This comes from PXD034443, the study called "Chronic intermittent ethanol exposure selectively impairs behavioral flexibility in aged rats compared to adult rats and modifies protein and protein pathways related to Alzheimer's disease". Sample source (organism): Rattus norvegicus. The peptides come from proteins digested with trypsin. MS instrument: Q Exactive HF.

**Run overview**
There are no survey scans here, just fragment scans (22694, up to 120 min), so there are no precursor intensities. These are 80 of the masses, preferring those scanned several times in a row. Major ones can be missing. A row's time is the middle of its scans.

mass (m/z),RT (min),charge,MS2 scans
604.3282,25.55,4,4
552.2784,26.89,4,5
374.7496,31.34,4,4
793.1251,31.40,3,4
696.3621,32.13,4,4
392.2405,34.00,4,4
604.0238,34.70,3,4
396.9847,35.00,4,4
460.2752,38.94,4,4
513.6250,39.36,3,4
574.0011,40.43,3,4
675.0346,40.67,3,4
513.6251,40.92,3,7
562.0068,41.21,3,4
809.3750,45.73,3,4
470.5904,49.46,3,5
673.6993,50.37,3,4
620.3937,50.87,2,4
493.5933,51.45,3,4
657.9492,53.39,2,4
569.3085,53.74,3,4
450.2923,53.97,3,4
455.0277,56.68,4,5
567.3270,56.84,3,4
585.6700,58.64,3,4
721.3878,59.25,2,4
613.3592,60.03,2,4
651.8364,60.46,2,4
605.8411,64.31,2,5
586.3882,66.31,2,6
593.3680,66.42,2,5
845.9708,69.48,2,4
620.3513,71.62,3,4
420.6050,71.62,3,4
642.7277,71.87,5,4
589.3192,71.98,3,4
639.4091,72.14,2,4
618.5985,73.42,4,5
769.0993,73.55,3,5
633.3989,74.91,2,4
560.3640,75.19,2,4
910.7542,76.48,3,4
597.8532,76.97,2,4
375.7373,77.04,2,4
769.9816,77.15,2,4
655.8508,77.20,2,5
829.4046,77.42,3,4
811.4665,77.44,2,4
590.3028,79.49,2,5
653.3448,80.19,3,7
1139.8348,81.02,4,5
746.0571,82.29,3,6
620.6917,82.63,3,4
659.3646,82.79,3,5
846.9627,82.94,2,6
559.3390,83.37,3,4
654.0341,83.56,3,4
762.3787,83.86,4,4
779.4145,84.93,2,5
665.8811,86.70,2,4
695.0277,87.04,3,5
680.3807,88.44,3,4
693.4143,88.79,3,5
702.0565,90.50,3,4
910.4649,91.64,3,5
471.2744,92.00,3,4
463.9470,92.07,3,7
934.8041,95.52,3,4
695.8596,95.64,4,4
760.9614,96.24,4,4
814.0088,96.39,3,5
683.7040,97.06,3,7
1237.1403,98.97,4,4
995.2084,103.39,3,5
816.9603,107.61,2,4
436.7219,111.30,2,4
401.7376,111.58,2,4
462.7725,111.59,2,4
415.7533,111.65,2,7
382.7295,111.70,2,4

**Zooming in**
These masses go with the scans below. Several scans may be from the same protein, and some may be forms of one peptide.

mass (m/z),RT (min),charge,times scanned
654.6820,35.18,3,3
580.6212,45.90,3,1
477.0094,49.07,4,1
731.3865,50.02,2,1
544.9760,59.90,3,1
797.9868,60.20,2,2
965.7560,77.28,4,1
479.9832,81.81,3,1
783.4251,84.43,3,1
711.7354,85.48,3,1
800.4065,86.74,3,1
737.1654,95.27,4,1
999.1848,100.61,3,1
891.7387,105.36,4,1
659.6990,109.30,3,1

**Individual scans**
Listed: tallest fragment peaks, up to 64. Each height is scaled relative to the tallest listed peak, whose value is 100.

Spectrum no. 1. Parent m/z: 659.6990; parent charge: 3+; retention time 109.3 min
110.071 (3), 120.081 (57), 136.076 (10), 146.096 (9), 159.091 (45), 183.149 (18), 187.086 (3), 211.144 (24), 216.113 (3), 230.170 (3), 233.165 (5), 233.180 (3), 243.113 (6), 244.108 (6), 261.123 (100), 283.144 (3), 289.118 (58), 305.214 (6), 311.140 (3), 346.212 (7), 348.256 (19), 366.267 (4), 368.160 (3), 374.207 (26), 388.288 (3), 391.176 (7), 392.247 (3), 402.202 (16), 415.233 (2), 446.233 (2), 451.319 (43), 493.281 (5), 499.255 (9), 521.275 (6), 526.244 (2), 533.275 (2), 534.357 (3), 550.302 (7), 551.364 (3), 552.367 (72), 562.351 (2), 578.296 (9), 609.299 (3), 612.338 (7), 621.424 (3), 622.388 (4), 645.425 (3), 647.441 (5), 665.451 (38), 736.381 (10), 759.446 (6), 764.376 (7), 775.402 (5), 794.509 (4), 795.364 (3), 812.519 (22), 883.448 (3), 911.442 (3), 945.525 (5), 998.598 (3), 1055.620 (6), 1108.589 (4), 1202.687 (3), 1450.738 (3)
What it could be: not identified

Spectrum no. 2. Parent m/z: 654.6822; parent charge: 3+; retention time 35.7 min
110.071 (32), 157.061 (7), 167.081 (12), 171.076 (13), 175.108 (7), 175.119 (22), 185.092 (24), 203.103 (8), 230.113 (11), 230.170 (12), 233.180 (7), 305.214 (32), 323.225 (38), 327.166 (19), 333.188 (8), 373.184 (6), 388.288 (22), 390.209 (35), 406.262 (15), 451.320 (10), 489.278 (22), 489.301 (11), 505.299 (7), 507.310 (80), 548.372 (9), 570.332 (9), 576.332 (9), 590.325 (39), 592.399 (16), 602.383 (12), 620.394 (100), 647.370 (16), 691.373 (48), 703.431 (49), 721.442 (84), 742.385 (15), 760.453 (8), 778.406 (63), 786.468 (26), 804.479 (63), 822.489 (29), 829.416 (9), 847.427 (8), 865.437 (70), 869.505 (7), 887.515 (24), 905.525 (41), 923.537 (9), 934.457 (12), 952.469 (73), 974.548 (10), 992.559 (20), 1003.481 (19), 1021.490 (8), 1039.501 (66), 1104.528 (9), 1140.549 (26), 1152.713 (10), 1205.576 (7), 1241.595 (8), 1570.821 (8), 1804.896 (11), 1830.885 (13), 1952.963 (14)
What it could be:
- [TMTpro]-TTITTTSSSSTTVGSAR: confident
Protein: Myeloid-associated differentiation marker (Myadm, Q6VBQ5)
Explained peaks: {"175.108": "int TT-CO", "175.119": "y1", "185.092": "int TT-H2O", "203.103": "int TT", "305.214": "whole tag", "333.188": "y3", "373.184": "y4-NH3", "390.209": "y4", "406.262": "b1", "489.278": "y5", "489.301": "b2-H2O", "507.310": "b2", "590.325": "y6", "592.399": "a3", "602.383": "b3-H2O", "620.394": "b3", "691.373": "y7", "703.431": "b4-H2O", "721.442": "b4", "778.406": "y8", "804.479": "b5-H2O", "822.489": "b5", "847.427": "y9-H2O", "865.437": "y9", "905.525": "b6-H2O", "923.537": "b6", "934.457": "y10-H2O", "952.469": "y10", "992.559": "b7-H2O", "1021.490": "y11-H2O", "1039.501": "y11", "1140.549": "y12", "1241.595": "y13"}

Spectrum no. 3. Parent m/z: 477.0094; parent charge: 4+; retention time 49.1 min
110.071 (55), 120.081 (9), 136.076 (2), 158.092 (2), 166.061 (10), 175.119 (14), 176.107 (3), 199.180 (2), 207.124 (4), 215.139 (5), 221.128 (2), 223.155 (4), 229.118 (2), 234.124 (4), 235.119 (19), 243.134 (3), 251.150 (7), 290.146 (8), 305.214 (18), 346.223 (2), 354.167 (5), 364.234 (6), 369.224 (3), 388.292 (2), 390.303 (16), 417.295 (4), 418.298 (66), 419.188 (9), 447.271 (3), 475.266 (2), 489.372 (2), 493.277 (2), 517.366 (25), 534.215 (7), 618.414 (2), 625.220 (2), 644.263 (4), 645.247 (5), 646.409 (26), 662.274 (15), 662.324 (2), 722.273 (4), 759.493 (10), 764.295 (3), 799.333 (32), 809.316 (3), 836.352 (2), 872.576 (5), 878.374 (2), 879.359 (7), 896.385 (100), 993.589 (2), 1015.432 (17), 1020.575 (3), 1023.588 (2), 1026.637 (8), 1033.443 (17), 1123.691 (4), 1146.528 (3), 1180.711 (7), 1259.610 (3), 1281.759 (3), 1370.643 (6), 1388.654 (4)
What it could be:
- [TMTpro]-LVELIHPHQDEDR: confident
Protein: Protein phosphatase 6, regulatory subunit 2 (Ppp6r2, A0A0G2JV49)
Explained peaks: {"110.071": "imm. H", "158.092": "y1-NH3", "175.119": "y1", "207.124": "int HP-CO", "215.139": "int EL-CO", "223.155": "int IH-CO", "229.118": "int VE", "235.119": "int HP", "243.134": "int EL", "251.150": "int IH", "290.146": "y2", "305.214": "whole tag", "364.234": "int LIH", "390.303": "a1", "418.298": "b1", "419.188": "y3", "489.372": "a2", "493.277": "int ELIH", "517.366": "b2", "534.215": "y4", "618.414": "a3", "644.263": "y5-H2O", "645.247": "y5-NH3", "646.409": "b3", "662.274": "y5", "722.273": "int PHQDED", "759.493": "b4", "799.333": "y6", "872.576": "b5", "878.374": "y7-H2O", "879.359": "y7-NH3", "896.385": "y7", "1015.432": "y8-H2O", "1033.443": "y8", "1146.528": "y9", "1259.610": "y10", "1370.643": "y11-H2O", "1388.654": "y11"}

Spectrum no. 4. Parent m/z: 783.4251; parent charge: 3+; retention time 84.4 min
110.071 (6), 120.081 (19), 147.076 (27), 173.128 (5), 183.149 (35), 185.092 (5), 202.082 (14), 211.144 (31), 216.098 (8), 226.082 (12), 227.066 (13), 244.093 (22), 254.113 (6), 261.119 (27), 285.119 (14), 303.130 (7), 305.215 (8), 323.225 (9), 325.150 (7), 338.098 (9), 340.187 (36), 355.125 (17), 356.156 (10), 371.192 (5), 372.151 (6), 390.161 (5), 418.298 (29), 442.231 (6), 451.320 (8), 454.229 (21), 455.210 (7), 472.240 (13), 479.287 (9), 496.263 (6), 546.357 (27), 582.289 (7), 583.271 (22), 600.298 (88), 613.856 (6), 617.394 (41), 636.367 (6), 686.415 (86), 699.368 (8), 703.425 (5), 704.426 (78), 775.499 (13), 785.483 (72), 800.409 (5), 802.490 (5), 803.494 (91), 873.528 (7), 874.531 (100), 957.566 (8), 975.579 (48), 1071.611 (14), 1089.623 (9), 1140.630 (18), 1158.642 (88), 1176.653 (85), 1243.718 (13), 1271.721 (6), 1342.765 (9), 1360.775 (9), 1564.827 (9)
What it could be:
- [TMTpro]-IQASVATNSIASTTVPLENQ: confident
Protein: Apolipoprotein E (Apoe, P02650)
Explained peaks: {"147.076": "y1", "183.149": "int PL-CO", "202.082": "int NS", "211.144": "int PL", "216.098": "int TN", "244.093": "y2-NH3", "261.119": "y2", "285.119": "int TNS-H2O", "303.130": "int TNS", "305.215": "whole tag", "340.187": "int PLE", "372.151": "y3-H2O", "390.161": "y3", "418.298": "b1", "454.229": "int PLEN", "546.357": "b2", "582.289": "y5-H2O", "583.271": "y5-NH3", "600.298": "y5", "617.394": "b3", "686.415": "b4-H2O", "699.368": "y6", "704.426": "b4", "775.499": "a5", "785.483": "b5-H2O", "800.409": "y7", "803.494": "b5", "874.531": "b6", "957.566": "b7-H2O", "975.579": "b7", "1071.611": "b8-H2O", "1089.623": "b8", "1158.642": "b9-H2O", "1176.653": "b9", "1271.721": "b10-H2O", "1342.765": "b11-H2O", "1360.775": "b11"}

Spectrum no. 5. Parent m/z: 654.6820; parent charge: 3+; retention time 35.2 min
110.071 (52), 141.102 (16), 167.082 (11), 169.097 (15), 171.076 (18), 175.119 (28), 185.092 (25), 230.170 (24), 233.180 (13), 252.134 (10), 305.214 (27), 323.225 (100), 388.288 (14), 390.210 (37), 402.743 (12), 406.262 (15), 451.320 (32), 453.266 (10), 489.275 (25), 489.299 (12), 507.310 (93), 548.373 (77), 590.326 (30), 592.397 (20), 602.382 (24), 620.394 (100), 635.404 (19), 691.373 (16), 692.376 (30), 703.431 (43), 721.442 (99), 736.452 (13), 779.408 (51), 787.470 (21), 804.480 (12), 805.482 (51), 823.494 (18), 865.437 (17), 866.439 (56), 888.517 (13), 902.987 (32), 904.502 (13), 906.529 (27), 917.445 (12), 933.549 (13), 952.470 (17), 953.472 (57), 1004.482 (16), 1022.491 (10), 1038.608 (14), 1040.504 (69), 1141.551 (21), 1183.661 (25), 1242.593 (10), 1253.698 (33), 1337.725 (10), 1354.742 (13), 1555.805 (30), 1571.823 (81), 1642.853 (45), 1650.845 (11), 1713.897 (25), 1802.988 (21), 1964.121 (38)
Same precursor as scan 2 and at about the same time. Shared peaks include that scan's b4, y1, y4, y5, y6, y7, y9 and y10.
What it could be:
- [TMTpro]-TTITTTSSSSTTVGSAR: confident
Protein: Myeloid-associated differentiation marker (Myadm, Q6VBQ5)
Explained peaks: {"175.119": "y1", "305.214": "whole tag", "390.210": "y4", "406.262": "b1", "489.275": "y5", "489.299": "b2-H2O", "507.310": "b2", "590.326": "y6", "592.397": "a3", "602.382": "b3-H2O", "620.394": "b3", "691.373": "y7", "703.431": "b4-H2O", "721.442": "b4", "804.480": "b5-H2O", "865.437": "y9", "952.470": "y10"}
Looks chimeric with: [TMTpro]-K[TMTpro]EGDGSATTDAAPATSPK[TMTpro] [z=4] - y1 451.320, y2 548.373, y3 635.404, y4 736.452, b4 1038.608, b7 1253.698, b8 1354.742

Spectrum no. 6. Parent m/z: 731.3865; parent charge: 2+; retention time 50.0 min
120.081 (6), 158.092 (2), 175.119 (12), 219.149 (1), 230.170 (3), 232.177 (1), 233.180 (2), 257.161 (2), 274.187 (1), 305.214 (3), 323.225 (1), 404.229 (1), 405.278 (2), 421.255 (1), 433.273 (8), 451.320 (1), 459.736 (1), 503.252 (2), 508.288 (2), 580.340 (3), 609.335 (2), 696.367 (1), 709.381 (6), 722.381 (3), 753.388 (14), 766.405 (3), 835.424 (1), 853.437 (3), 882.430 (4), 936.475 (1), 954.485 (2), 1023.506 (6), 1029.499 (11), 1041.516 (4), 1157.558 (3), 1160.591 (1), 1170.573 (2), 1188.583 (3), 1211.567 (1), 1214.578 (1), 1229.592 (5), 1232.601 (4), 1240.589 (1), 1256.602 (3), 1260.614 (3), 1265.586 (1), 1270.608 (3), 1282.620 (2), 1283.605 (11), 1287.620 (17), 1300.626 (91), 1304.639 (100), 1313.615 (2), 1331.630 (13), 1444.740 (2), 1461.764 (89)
What it could be:
- [TMTpro]-QFEGSTSFVR: confident
Protein: Syntaxin binding protein 6 (Stxbp6, A0A8I5ZLL4)
Explained peaks: {"120.081": "imm. F", "158.092": "y1-NH3", "175.119": "y1", "257.161": "y2-NH3", "274.187": "y2", "305.214": "whole tag", "404.229": "y3-NH3", "405.278": "a1", "421.255": "y3", "433.273": "b1", "508.288": "y4", "580.340": "b2", "609.335": "y5", "696.367": "y6", "709.381": "b3", "722.381": "parent-H2O 2+", "753.388": "y7", "766.405": "b4", "835.424": "b5-H2O", "853.437": "b5", "882.430": "y8", "936.475": "b6-H2O", "954.485": "b6", "1023.506": "b7-H2O", "1029.499": "y9", "1041.516": "b7", "1160.591": "a8", "1170.573": "b8-H2O", "1188.583": "b8", "1461.764": "parent"}

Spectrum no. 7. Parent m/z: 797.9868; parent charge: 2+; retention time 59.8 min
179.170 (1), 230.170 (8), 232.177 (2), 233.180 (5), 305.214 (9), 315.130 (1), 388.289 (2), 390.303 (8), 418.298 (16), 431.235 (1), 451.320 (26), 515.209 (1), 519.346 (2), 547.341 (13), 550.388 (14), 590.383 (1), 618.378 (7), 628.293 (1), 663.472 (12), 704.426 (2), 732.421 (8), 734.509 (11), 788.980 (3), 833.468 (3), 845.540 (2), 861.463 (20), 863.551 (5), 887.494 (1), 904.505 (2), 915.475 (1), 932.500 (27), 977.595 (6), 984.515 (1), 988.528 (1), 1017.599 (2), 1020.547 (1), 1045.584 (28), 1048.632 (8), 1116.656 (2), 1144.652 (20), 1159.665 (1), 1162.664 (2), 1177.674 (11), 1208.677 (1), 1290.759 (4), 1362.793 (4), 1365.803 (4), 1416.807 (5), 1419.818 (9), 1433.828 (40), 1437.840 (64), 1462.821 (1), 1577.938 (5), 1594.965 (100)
What it could be:
- [TMTpro]-IEANEALVK[TMTpro]: confident
Protein: ATP synthase F(1) complex subunit delta, mitochondrial (Atp5f1d, P35434)
Explained peaks: {"305.214": "whole tag", "315.130": "int EAN", "390.303": "a1", "418.298": "b1", "451.320": "y1", "519.346": "a2", "547.341": "b2", "550.388": "y2", "590.383": "a3", "618.378": "b3", "663.472": "y3", "704.426": "a4", "732.421": "b4", "734.509": "y4", "788.980": "parent-H2O 2+", "833.468": "a5", "845.540": "y5-H2O", "861.463": "b5", "863.551": "y5", "904.505": "a6", "915.475": "b6-NH3", "932.500": "b6", "977.595": "y6", "1045.584": "b7", "1048.632": "y7", "1116.656": "a8", "1144.652": "b8", "1159.665": "y8-H2O", "1177.674": "y8", "1594.965": "parent"}

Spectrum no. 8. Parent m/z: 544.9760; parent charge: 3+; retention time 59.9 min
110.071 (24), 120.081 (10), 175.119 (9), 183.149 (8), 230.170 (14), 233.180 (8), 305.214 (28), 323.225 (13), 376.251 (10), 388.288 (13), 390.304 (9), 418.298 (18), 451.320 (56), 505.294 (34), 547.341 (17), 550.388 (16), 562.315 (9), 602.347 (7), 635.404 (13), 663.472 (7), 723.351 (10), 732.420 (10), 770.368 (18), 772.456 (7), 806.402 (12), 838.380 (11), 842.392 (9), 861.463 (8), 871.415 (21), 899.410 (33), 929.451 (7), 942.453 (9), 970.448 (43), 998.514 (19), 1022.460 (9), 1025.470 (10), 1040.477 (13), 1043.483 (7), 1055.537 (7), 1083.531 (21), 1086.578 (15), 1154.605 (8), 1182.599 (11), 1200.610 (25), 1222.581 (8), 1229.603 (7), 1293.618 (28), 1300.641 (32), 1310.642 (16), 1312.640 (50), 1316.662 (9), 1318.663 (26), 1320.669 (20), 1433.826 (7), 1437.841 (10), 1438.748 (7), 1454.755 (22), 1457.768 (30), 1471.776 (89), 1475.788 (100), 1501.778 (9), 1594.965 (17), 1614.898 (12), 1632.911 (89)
Relative to scan 7, the neutral mass is about 37.95 Da heavier. The peaks in common include that scan's b1, b2, b4, y1, y2 and y3. Shifted by that mass: that scan's b5 to 899.410, b6 to 970.448, b7 to 1083.531, b8 to 1182.599, y7 to 1086.578.
What it could be:
- [TMTpro]-IEANEALVK[TMTpro] with a calcium ion in place of two protons (+37.947 Da); the site is not settled: probable
Protein: ATP synthase F(1) complex subunit delta, mitochondrial (Atp5f1d, P35434)
Explained peaks: {"305.214": "whole tag", "390.304": "a1", "418.298": "b1", "451.320": "y1", "547.341": "b2", "550.388": "y2", "663.472": "y3", "732.420": "b4", "871.415": "a5", "899.410": "b5", "942.453": "a6", "970.448": "b6", "998.514": "y6-NH3", "1055.537": "a7", "1083.531": "b7", "1086.578": "y7", "1154.605": "a8", "1182.599": "b8", "1632.911": "parent"}

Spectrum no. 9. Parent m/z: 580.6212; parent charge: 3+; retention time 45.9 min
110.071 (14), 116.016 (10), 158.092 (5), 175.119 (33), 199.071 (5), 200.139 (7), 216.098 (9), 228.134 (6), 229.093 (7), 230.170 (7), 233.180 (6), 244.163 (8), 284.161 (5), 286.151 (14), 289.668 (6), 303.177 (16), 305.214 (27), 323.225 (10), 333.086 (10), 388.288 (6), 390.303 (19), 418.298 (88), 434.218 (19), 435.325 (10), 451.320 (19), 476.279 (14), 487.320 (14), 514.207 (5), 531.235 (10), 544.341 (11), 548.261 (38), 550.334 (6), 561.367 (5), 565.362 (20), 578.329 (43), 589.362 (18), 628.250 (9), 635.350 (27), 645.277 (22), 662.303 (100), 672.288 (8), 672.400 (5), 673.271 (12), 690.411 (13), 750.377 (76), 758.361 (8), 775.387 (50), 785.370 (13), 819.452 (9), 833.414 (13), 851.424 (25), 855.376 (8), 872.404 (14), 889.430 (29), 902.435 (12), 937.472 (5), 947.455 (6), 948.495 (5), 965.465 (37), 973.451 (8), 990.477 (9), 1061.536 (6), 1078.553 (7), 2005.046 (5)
What it could be:
- [TMTpro]-LC[Carbamidomethyl]GDTNLNNMQR: confident
Protein: Importin 5 (Ipo5, A0ABK0LAL4)
Explained peaks: {"158.092": "y1-NH3", "175.119": "y1", "200.139": "int NL-CO", "216.098": "int TN", "228.134": "int NL", "229.093": "int NN", "286.151": "y2-NH3", "303.177": "y2", "305.214": "whole tag", "333.086": "int C[Carbamidomethyl]GD", "390.303": "a1", "418.298": "b1", "434.218": "y3", "531.235": "y4-NH3", "548.261": "y4", "550.334": "a2", "578.329": "b2", "635.350": "b3", "645.277": "y5-NH3", "662.303": "y5", "750.377": "b4", "758.361": "y6-NH3", "775.387": "y6", "833.414": "b5-H2O", "851.424": "b5", "872.404": "y7-NH3", "889.430": "y7", "937.472": "a6", "947.455": "b6-H2O", "965.465": "b6", "973.451": "y8-NH3", "990.477": "y8", "1078.553": "b7"}

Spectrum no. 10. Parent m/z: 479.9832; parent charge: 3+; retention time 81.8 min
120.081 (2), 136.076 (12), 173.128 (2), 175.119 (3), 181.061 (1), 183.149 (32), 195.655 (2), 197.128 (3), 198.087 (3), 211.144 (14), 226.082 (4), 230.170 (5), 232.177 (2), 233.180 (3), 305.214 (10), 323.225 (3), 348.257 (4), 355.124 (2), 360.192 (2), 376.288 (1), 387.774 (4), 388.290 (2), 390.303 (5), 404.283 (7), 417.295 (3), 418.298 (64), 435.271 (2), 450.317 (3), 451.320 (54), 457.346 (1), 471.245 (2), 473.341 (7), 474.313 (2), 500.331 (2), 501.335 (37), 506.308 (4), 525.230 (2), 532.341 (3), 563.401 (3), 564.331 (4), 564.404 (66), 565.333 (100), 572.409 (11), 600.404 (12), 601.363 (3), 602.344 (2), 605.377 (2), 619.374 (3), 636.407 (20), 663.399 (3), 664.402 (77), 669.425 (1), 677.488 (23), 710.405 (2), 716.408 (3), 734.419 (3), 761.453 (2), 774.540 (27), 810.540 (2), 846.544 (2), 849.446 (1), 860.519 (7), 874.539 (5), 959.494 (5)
What it could be:
- [TMTpro]-LM[Oxidation]VPLLK[TMTpro]: confident
Protein: Importin 5 (Ipo5, A0ABK0LAL4)
Explained peaks: {"183.149": "int PL-CO", "197.128": "int VP", "211.144": "int PL", "305.214": "whole tag", "387.774": "y4 2+", "390.303": "a1", "418.298": "b1", "451.320": "y1", "474.313": "parent-NH3 3+", "501.335": "b2-CH4SO", "564.404": "y2", "565.333": "b2", "600.404": "b3-CH4SO", "636.407": "a3", "664.402": "b3", "677.488": "y3", "761.453": "b4", "774.540": "y4", "810.540": "b5-CH4SO", "846.544": "a5", "874.539": "b5"}

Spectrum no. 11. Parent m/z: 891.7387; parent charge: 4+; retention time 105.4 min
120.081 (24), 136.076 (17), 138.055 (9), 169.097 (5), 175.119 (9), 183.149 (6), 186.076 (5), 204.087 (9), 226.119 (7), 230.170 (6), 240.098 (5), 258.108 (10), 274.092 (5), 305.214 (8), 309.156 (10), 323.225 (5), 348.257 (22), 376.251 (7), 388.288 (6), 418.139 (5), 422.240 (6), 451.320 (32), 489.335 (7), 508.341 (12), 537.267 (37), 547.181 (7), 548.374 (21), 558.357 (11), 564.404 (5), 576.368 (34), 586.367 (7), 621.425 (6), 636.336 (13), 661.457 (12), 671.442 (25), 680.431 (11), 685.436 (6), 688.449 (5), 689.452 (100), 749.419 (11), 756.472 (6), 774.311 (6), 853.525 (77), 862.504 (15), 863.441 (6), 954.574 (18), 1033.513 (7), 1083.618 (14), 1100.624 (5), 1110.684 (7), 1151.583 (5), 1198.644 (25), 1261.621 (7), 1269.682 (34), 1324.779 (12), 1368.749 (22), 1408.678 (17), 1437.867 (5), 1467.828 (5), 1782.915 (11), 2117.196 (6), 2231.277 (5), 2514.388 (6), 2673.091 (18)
What it could be:
- [TMTpro]-ALSIPPNIDVLLC[Carbamidomethyl]EQEVVADETPAVQAVLR: confident
Protein: ATP-binding cassette sub-family F member 1 (Abcf1, Q6MG08)
Explained peaks: {"169.097": "int PA", "175.119": "y1", "240.098": "int EQ-H2O", "258.108": "int EQ", "305.214": "whole tag", "309.156": "int PPN", "348.257": "a1", "376.251": "b1", "418.139": "int C[Carbamidomethyl]EQ", "422.240": "int IPPN", "489.335": "b2", "537.267": "int PPNID", "547.181": "int C[Carbamidomethyl]EQE", "548.374": "a3", "558.357": "b3-H2O", "576.368": "b3", "586.367": "y5", "636.336": "int PPNIDV", "661.457": "a4", "671.442": "b4-H2O", "685.436": "y6", "689.452": "b4", "756.472": "y7", "853.525": "y8", "954.574": "y9", "1083.618": "y10", "1110.684": "b8", "1198.644": "y11", "1269.682": "y12", "1324.779": "b10", "1368.749": "y13", "1437.867": "b11", "1467.828": "y14"}

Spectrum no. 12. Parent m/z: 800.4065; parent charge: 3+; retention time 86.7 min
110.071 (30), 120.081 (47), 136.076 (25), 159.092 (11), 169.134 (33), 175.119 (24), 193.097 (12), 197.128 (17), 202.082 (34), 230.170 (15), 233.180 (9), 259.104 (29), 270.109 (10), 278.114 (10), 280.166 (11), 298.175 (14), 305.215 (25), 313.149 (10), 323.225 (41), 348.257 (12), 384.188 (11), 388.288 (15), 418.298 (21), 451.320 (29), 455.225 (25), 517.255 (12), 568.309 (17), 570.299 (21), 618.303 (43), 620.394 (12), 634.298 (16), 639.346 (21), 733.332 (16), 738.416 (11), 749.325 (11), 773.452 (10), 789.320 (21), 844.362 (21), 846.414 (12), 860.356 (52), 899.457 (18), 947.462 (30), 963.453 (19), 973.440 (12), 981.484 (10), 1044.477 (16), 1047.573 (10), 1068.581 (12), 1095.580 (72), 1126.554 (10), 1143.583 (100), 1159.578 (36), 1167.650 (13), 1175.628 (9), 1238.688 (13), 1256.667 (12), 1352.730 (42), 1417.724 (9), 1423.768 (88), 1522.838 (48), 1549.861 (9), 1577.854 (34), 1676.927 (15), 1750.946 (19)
What it could be:
- NSGM[Oxidation]PSGAAAIAVLPVTLDTPMNR: probable
- NSGMP[Oxidation]SGAAAIAVLPVTLDTPMNR: unlikely
The peaks do not settle the modification site.
Protein: Dihydropteridine reductase (Qdpr, P11348)
Explained peaks under the best match: {"175.119": "y1", "202.082": "b2", "259.104": "b3", "280.166": "int PVT-H2O", "298.175": "int PVT", "313.149": "int PSGA", "384.188": "int PSGAA", "455.225": "int PSGAAA", "517.255": "y4", "618.303": "y5", "733.332": "y6", "789.320": "b9", "846.414": "y7", "860.356": "b10", "947.462": "y8", "973.440": "b11", "1044.477": "b12", "1126.554": "y10-NH3", "1143.583": "y10", "1256.667": "y11", "1522.838": "y14-NH3"}

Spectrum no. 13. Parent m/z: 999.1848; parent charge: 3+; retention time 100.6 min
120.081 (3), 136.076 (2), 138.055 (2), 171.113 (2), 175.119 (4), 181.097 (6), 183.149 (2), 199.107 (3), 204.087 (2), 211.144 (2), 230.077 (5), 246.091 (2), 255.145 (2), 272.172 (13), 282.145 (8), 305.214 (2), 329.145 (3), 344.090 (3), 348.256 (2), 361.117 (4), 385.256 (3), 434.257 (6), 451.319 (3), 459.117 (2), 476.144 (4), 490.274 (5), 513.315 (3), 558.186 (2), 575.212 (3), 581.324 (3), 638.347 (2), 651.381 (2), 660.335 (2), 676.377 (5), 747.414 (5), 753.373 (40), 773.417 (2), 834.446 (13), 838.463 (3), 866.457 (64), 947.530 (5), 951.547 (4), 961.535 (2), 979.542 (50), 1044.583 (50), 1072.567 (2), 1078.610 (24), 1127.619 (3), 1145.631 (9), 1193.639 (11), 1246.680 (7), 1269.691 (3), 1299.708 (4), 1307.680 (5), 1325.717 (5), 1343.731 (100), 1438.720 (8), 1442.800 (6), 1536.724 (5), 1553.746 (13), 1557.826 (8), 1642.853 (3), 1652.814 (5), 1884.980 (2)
What it could be:
- [TMTpro]-EFGDLLVDNMDVPTTPLSAYQIPR: confident
Protein: GRB2-associated-binding protein 2 (Gab2, Q9EQH1)
Explained peaks: {"120.081": "imm. F", "136.076": "imm. Y", "171.113": "int PT-CO", "175.119": "y1", "181.097": "int PT-H2O", "183.149": "int PL-CO", "199.107": "int PT", "211.144": "int PL", "230.077": "int DN", "246.091": "int NM", "255.145": "y2-NH3", "272.172": "y2", "305.214": "whole tag", "329.145": "int VDN", "361.117": "int DNM", "385.256": "y3", "434.257": "b1", "476.144": "int DNMD", "513.315": "y4", "581.324": "b2", "638.347": "b3", "660.335": "int PLSAYQ", "676.377": "y5", "747.414": "y6", "753.373": "b4", "834.446": "y7", "838.463": "a5", "866.457": "b5", "947.530": "y8", "951.547": "a6", "961.535": "b6-H2O", "979.542": "b6", "1044.583": "y9", "1078.610": "b7", "1127.619": "y10-H2O", "1145.631": "y10", "1193.639": "b8", "1246.680": "y11", "1307.680": "b9", "1325.717": "y12-H2O", "1343.731": "y12", "1438.720": "b10", "1442.800": "y13", "1536.724": "b11-NH3", "1553.746": "b11", "1557.826": "y14", "1652.814": "b12"}

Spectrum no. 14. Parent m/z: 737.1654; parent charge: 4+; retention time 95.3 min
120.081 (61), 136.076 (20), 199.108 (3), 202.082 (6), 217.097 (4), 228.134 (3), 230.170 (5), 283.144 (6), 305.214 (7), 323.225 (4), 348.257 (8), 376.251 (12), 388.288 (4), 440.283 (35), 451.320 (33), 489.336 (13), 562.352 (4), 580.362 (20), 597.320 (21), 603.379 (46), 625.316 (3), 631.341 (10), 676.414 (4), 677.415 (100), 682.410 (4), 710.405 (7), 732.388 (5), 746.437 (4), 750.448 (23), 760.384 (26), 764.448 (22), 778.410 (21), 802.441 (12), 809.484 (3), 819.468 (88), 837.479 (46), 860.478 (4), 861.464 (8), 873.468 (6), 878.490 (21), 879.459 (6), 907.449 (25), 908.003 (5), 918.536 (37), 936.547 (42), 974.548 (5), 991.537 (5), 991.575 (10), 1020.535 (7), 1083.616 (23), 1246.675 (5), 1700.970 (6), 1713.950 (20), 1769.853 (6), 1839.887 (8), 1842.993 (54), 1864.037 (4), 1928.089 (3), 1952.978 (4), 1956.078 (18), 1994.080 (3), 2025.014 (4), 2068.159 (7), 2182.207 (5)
What it could be: no confident match

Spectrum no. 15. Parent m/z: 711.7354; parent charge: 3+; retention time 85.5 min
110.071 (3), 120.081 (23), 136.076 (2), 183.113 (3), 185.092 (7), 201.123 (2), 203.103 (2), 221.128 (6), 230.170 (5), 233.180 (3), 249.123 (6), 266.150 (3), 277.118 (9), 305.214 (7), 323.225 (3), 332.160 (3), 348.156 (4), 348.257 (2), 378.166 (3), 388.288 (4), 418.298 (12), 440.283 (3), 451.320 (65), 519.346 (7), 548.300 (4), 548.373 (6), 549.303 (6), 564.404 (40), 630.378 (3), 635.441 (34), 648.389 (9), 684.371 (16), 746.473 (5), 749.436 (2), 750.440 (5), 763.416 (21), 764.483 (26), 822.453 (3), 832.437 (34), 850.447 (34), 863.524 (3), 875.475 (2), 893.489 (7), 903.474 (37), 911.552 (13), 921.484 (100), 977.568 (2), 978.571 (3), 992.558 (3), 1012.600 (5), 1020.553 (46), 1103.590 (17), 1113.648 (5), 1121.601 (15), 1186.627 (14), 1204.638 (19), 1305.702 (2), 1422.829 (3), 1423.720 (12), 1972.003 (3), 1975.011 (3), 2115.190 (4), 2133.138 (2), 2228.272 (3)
What it could be:
- [TMTpro]-ITEDSAVTTFEALK[TMTpro]: confident
Protein: E3 ubiquitin-protein ligase RNF220 (Rnf220, A0A8I6AQ97)
Explained peaks: {"120.081": "imm. F", "183.113": "int VT-H2O", "185.092": "int TT-H2O", "201.123": "int VT", "203.103": "int TT", "221.128": "int TF-CO", "249.123": "int TF", "277.118": "int FE", "305.214": "whole tag", "348.156": "int FEA", "378.166": "int TFE", "418.298": "b1", "451.320": "y1", "519.346": "b2", "564.404": "y2", "630.378": "b3-H2O", "635.441": "y3", "648.389": "b3", "746.473": "y4-H2O", "763.416": "b4", "764.483": "y4", "822.453": "a5", "832.437": "b5-H2O", "850.447": "b5", "893.489": "a6", "903.474": "b6-H2O", "911.552": "y5", "921.484": "b6", "992.558": "a7", "1012.600": "y6", "1020.553": "b7", "1103.590": "b8-H2O", "1113.648": "y7", "1121.601": "b8", "1204.638": "b9-H2O"}

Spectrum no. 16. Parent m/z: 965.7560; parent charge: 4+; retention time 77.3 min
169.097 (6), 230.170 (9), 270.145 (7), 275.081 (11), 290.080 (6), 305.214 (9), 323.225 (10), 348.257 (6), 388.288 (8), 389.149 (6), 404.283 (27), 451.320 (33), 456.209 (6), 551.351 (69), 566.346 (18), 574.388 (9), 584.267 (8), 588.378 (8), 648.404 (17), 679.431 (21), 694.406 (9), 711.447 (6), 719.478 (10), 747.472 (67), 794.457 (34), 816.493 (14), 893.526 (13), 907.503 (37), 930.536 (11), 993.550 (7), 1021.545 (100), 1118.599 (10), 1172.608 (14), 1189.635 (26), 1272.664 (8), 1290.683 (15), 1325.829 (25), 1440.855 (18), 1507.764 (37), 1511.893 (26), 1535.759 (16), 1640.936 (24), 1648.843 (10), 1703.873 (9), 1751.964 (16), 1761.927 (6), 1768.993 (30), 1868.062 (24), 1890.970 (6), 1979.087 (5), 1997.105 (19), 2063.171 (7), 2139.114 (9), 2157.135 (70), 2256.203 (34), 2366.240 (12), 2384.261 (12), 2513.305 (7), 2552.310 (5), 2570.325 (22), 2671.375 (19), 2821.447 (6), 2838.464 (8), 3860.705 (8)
What it could be:
- [TMTpro]-VFPVC[Carbamidomethyl]NPATGEQVC[Carbamidomethyl]EVQEADK[TMTpro]VDIDK[TMTpro]: confident
Protein: Retinal dehydrogenase 2 (Aldh1a2, Q63639)
Explained peaks: {"169.097": "int PA", "270.145": "int PAT", "275.081": "int C[Carbamidomethyl]N", "290.080": "int C[Carbamidomethyl]E", "305.214": "whole tag", "389.149": "int VC[Carbamidomethyl]E", "404.283": "b1", "451.320": "y1", "456.209": "int PATGE", "551.351": "b2", "566.346": "y2", "584.267": "int PATGEQ", "648.404": "b3", "679.431": "y3", "719.478": "a4", "747.472": "b4", "794.457": "y4", "893.526": "y5", "907.503": "b5", "993.550": "a6", "1021.545": "b6", "1118.599": "b7", "1172.608": "b8-NH3", "1189.635": "b8", "1272.664": "b9-H2O", "1290.683": "b9", "1325.829": "y6", "1440.855": "y7", "1511.893": "y8", "1640.936": "y9", "1703.873": "b13", "1751.964": "y10-NH3", "1768.993": "y10", "1868.062": "y11", "1979.087": "y12-H2O", "1997.105": "y12", "2139.114": "y13-H2O", "2157.135": "y13", "2256.203": "y14", "2366.240": "y15-H2O", "2384.261": "y15", "2513.305": "y16", "2552.310": "y17-H2O", "2570.325": "y17", "2671.375": "y18", "2821.447": "y20-H2O"}

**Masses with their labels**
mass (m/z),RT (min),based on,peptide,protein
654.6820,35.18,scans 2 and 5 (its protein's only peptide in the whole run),[TMTpro]-TTITTTSSSSTTVGSAR,Myadm (rests on one peptide)
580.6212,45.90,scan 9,[TMTpro]-LC[Carbamidomethyl]GDTNLNNMQR,Ipo5
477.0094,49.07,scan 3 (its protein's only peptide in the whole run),[TMTpro]-LVELIHPHQDEDR,Ppp6r2 (rests on one peptide)
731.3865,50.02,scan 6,[TMTpro]-QFEGSTSFVR,Stxbp6
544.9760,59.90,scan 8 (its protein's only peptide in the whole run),"[TMTpro]-IEANEALVK[TMTpro] plus a calcium ion in place of two protons (+37.947 Da), site not determined",Atp5f1d (rests on one peptide)
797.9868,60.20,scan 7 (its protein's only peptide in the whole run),[TMTpro]-IEANEALVK[TMTpro],Atp5f1d (rests on one peptide)
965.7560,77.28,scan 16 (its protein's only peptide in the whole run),[TMTpro]-VFPVC[Carbamidomethyl]NPATGEQVC[Carbamidomethyl]EVQEADK[TMTpro]VDIDK[TMTpro],Aldh1a2 (rests on one peptide)
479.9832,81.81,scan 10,[TMTpro]-LM[Oxidation]VPLLK[TMTpro],Ipo5
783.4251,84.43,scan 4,[TMTpro]-IQASVATNSIASTTVPLENQ,Apoe
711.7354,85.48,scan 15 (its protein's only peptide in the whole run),[TMTpro]-ITEDSAVTTFEALK[TMTpro],Rnf220 (rests on one peptide)
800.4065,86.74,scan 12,NSGM[Oxidation]PSGAAAIAVLPVTLDTPMNR (site uncertain),Qdpr
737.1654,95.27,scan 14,unlabelled,-
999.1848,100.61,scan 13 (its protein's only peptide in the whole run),[TMTpro]-EFGDLLVDNMDVPTTPLSAYQIPR,Gab2 (rests on one peptide)
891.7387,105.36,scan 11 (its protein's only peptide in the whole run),[TMTpro]-ALSIPPNIDVLLC[Carbamidomethyl]EQEVVADETPAVQAVLR,Abcf1 (rests on one peptide)
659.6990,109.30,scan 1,unlabelled,-

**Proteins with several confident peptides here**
- Scans 9 and 10: 2 peptides of Importin 5 (Ipo5, A0ABK0LAL4). These scans cover residues 410-421 and 851-857 of its 1242 residues.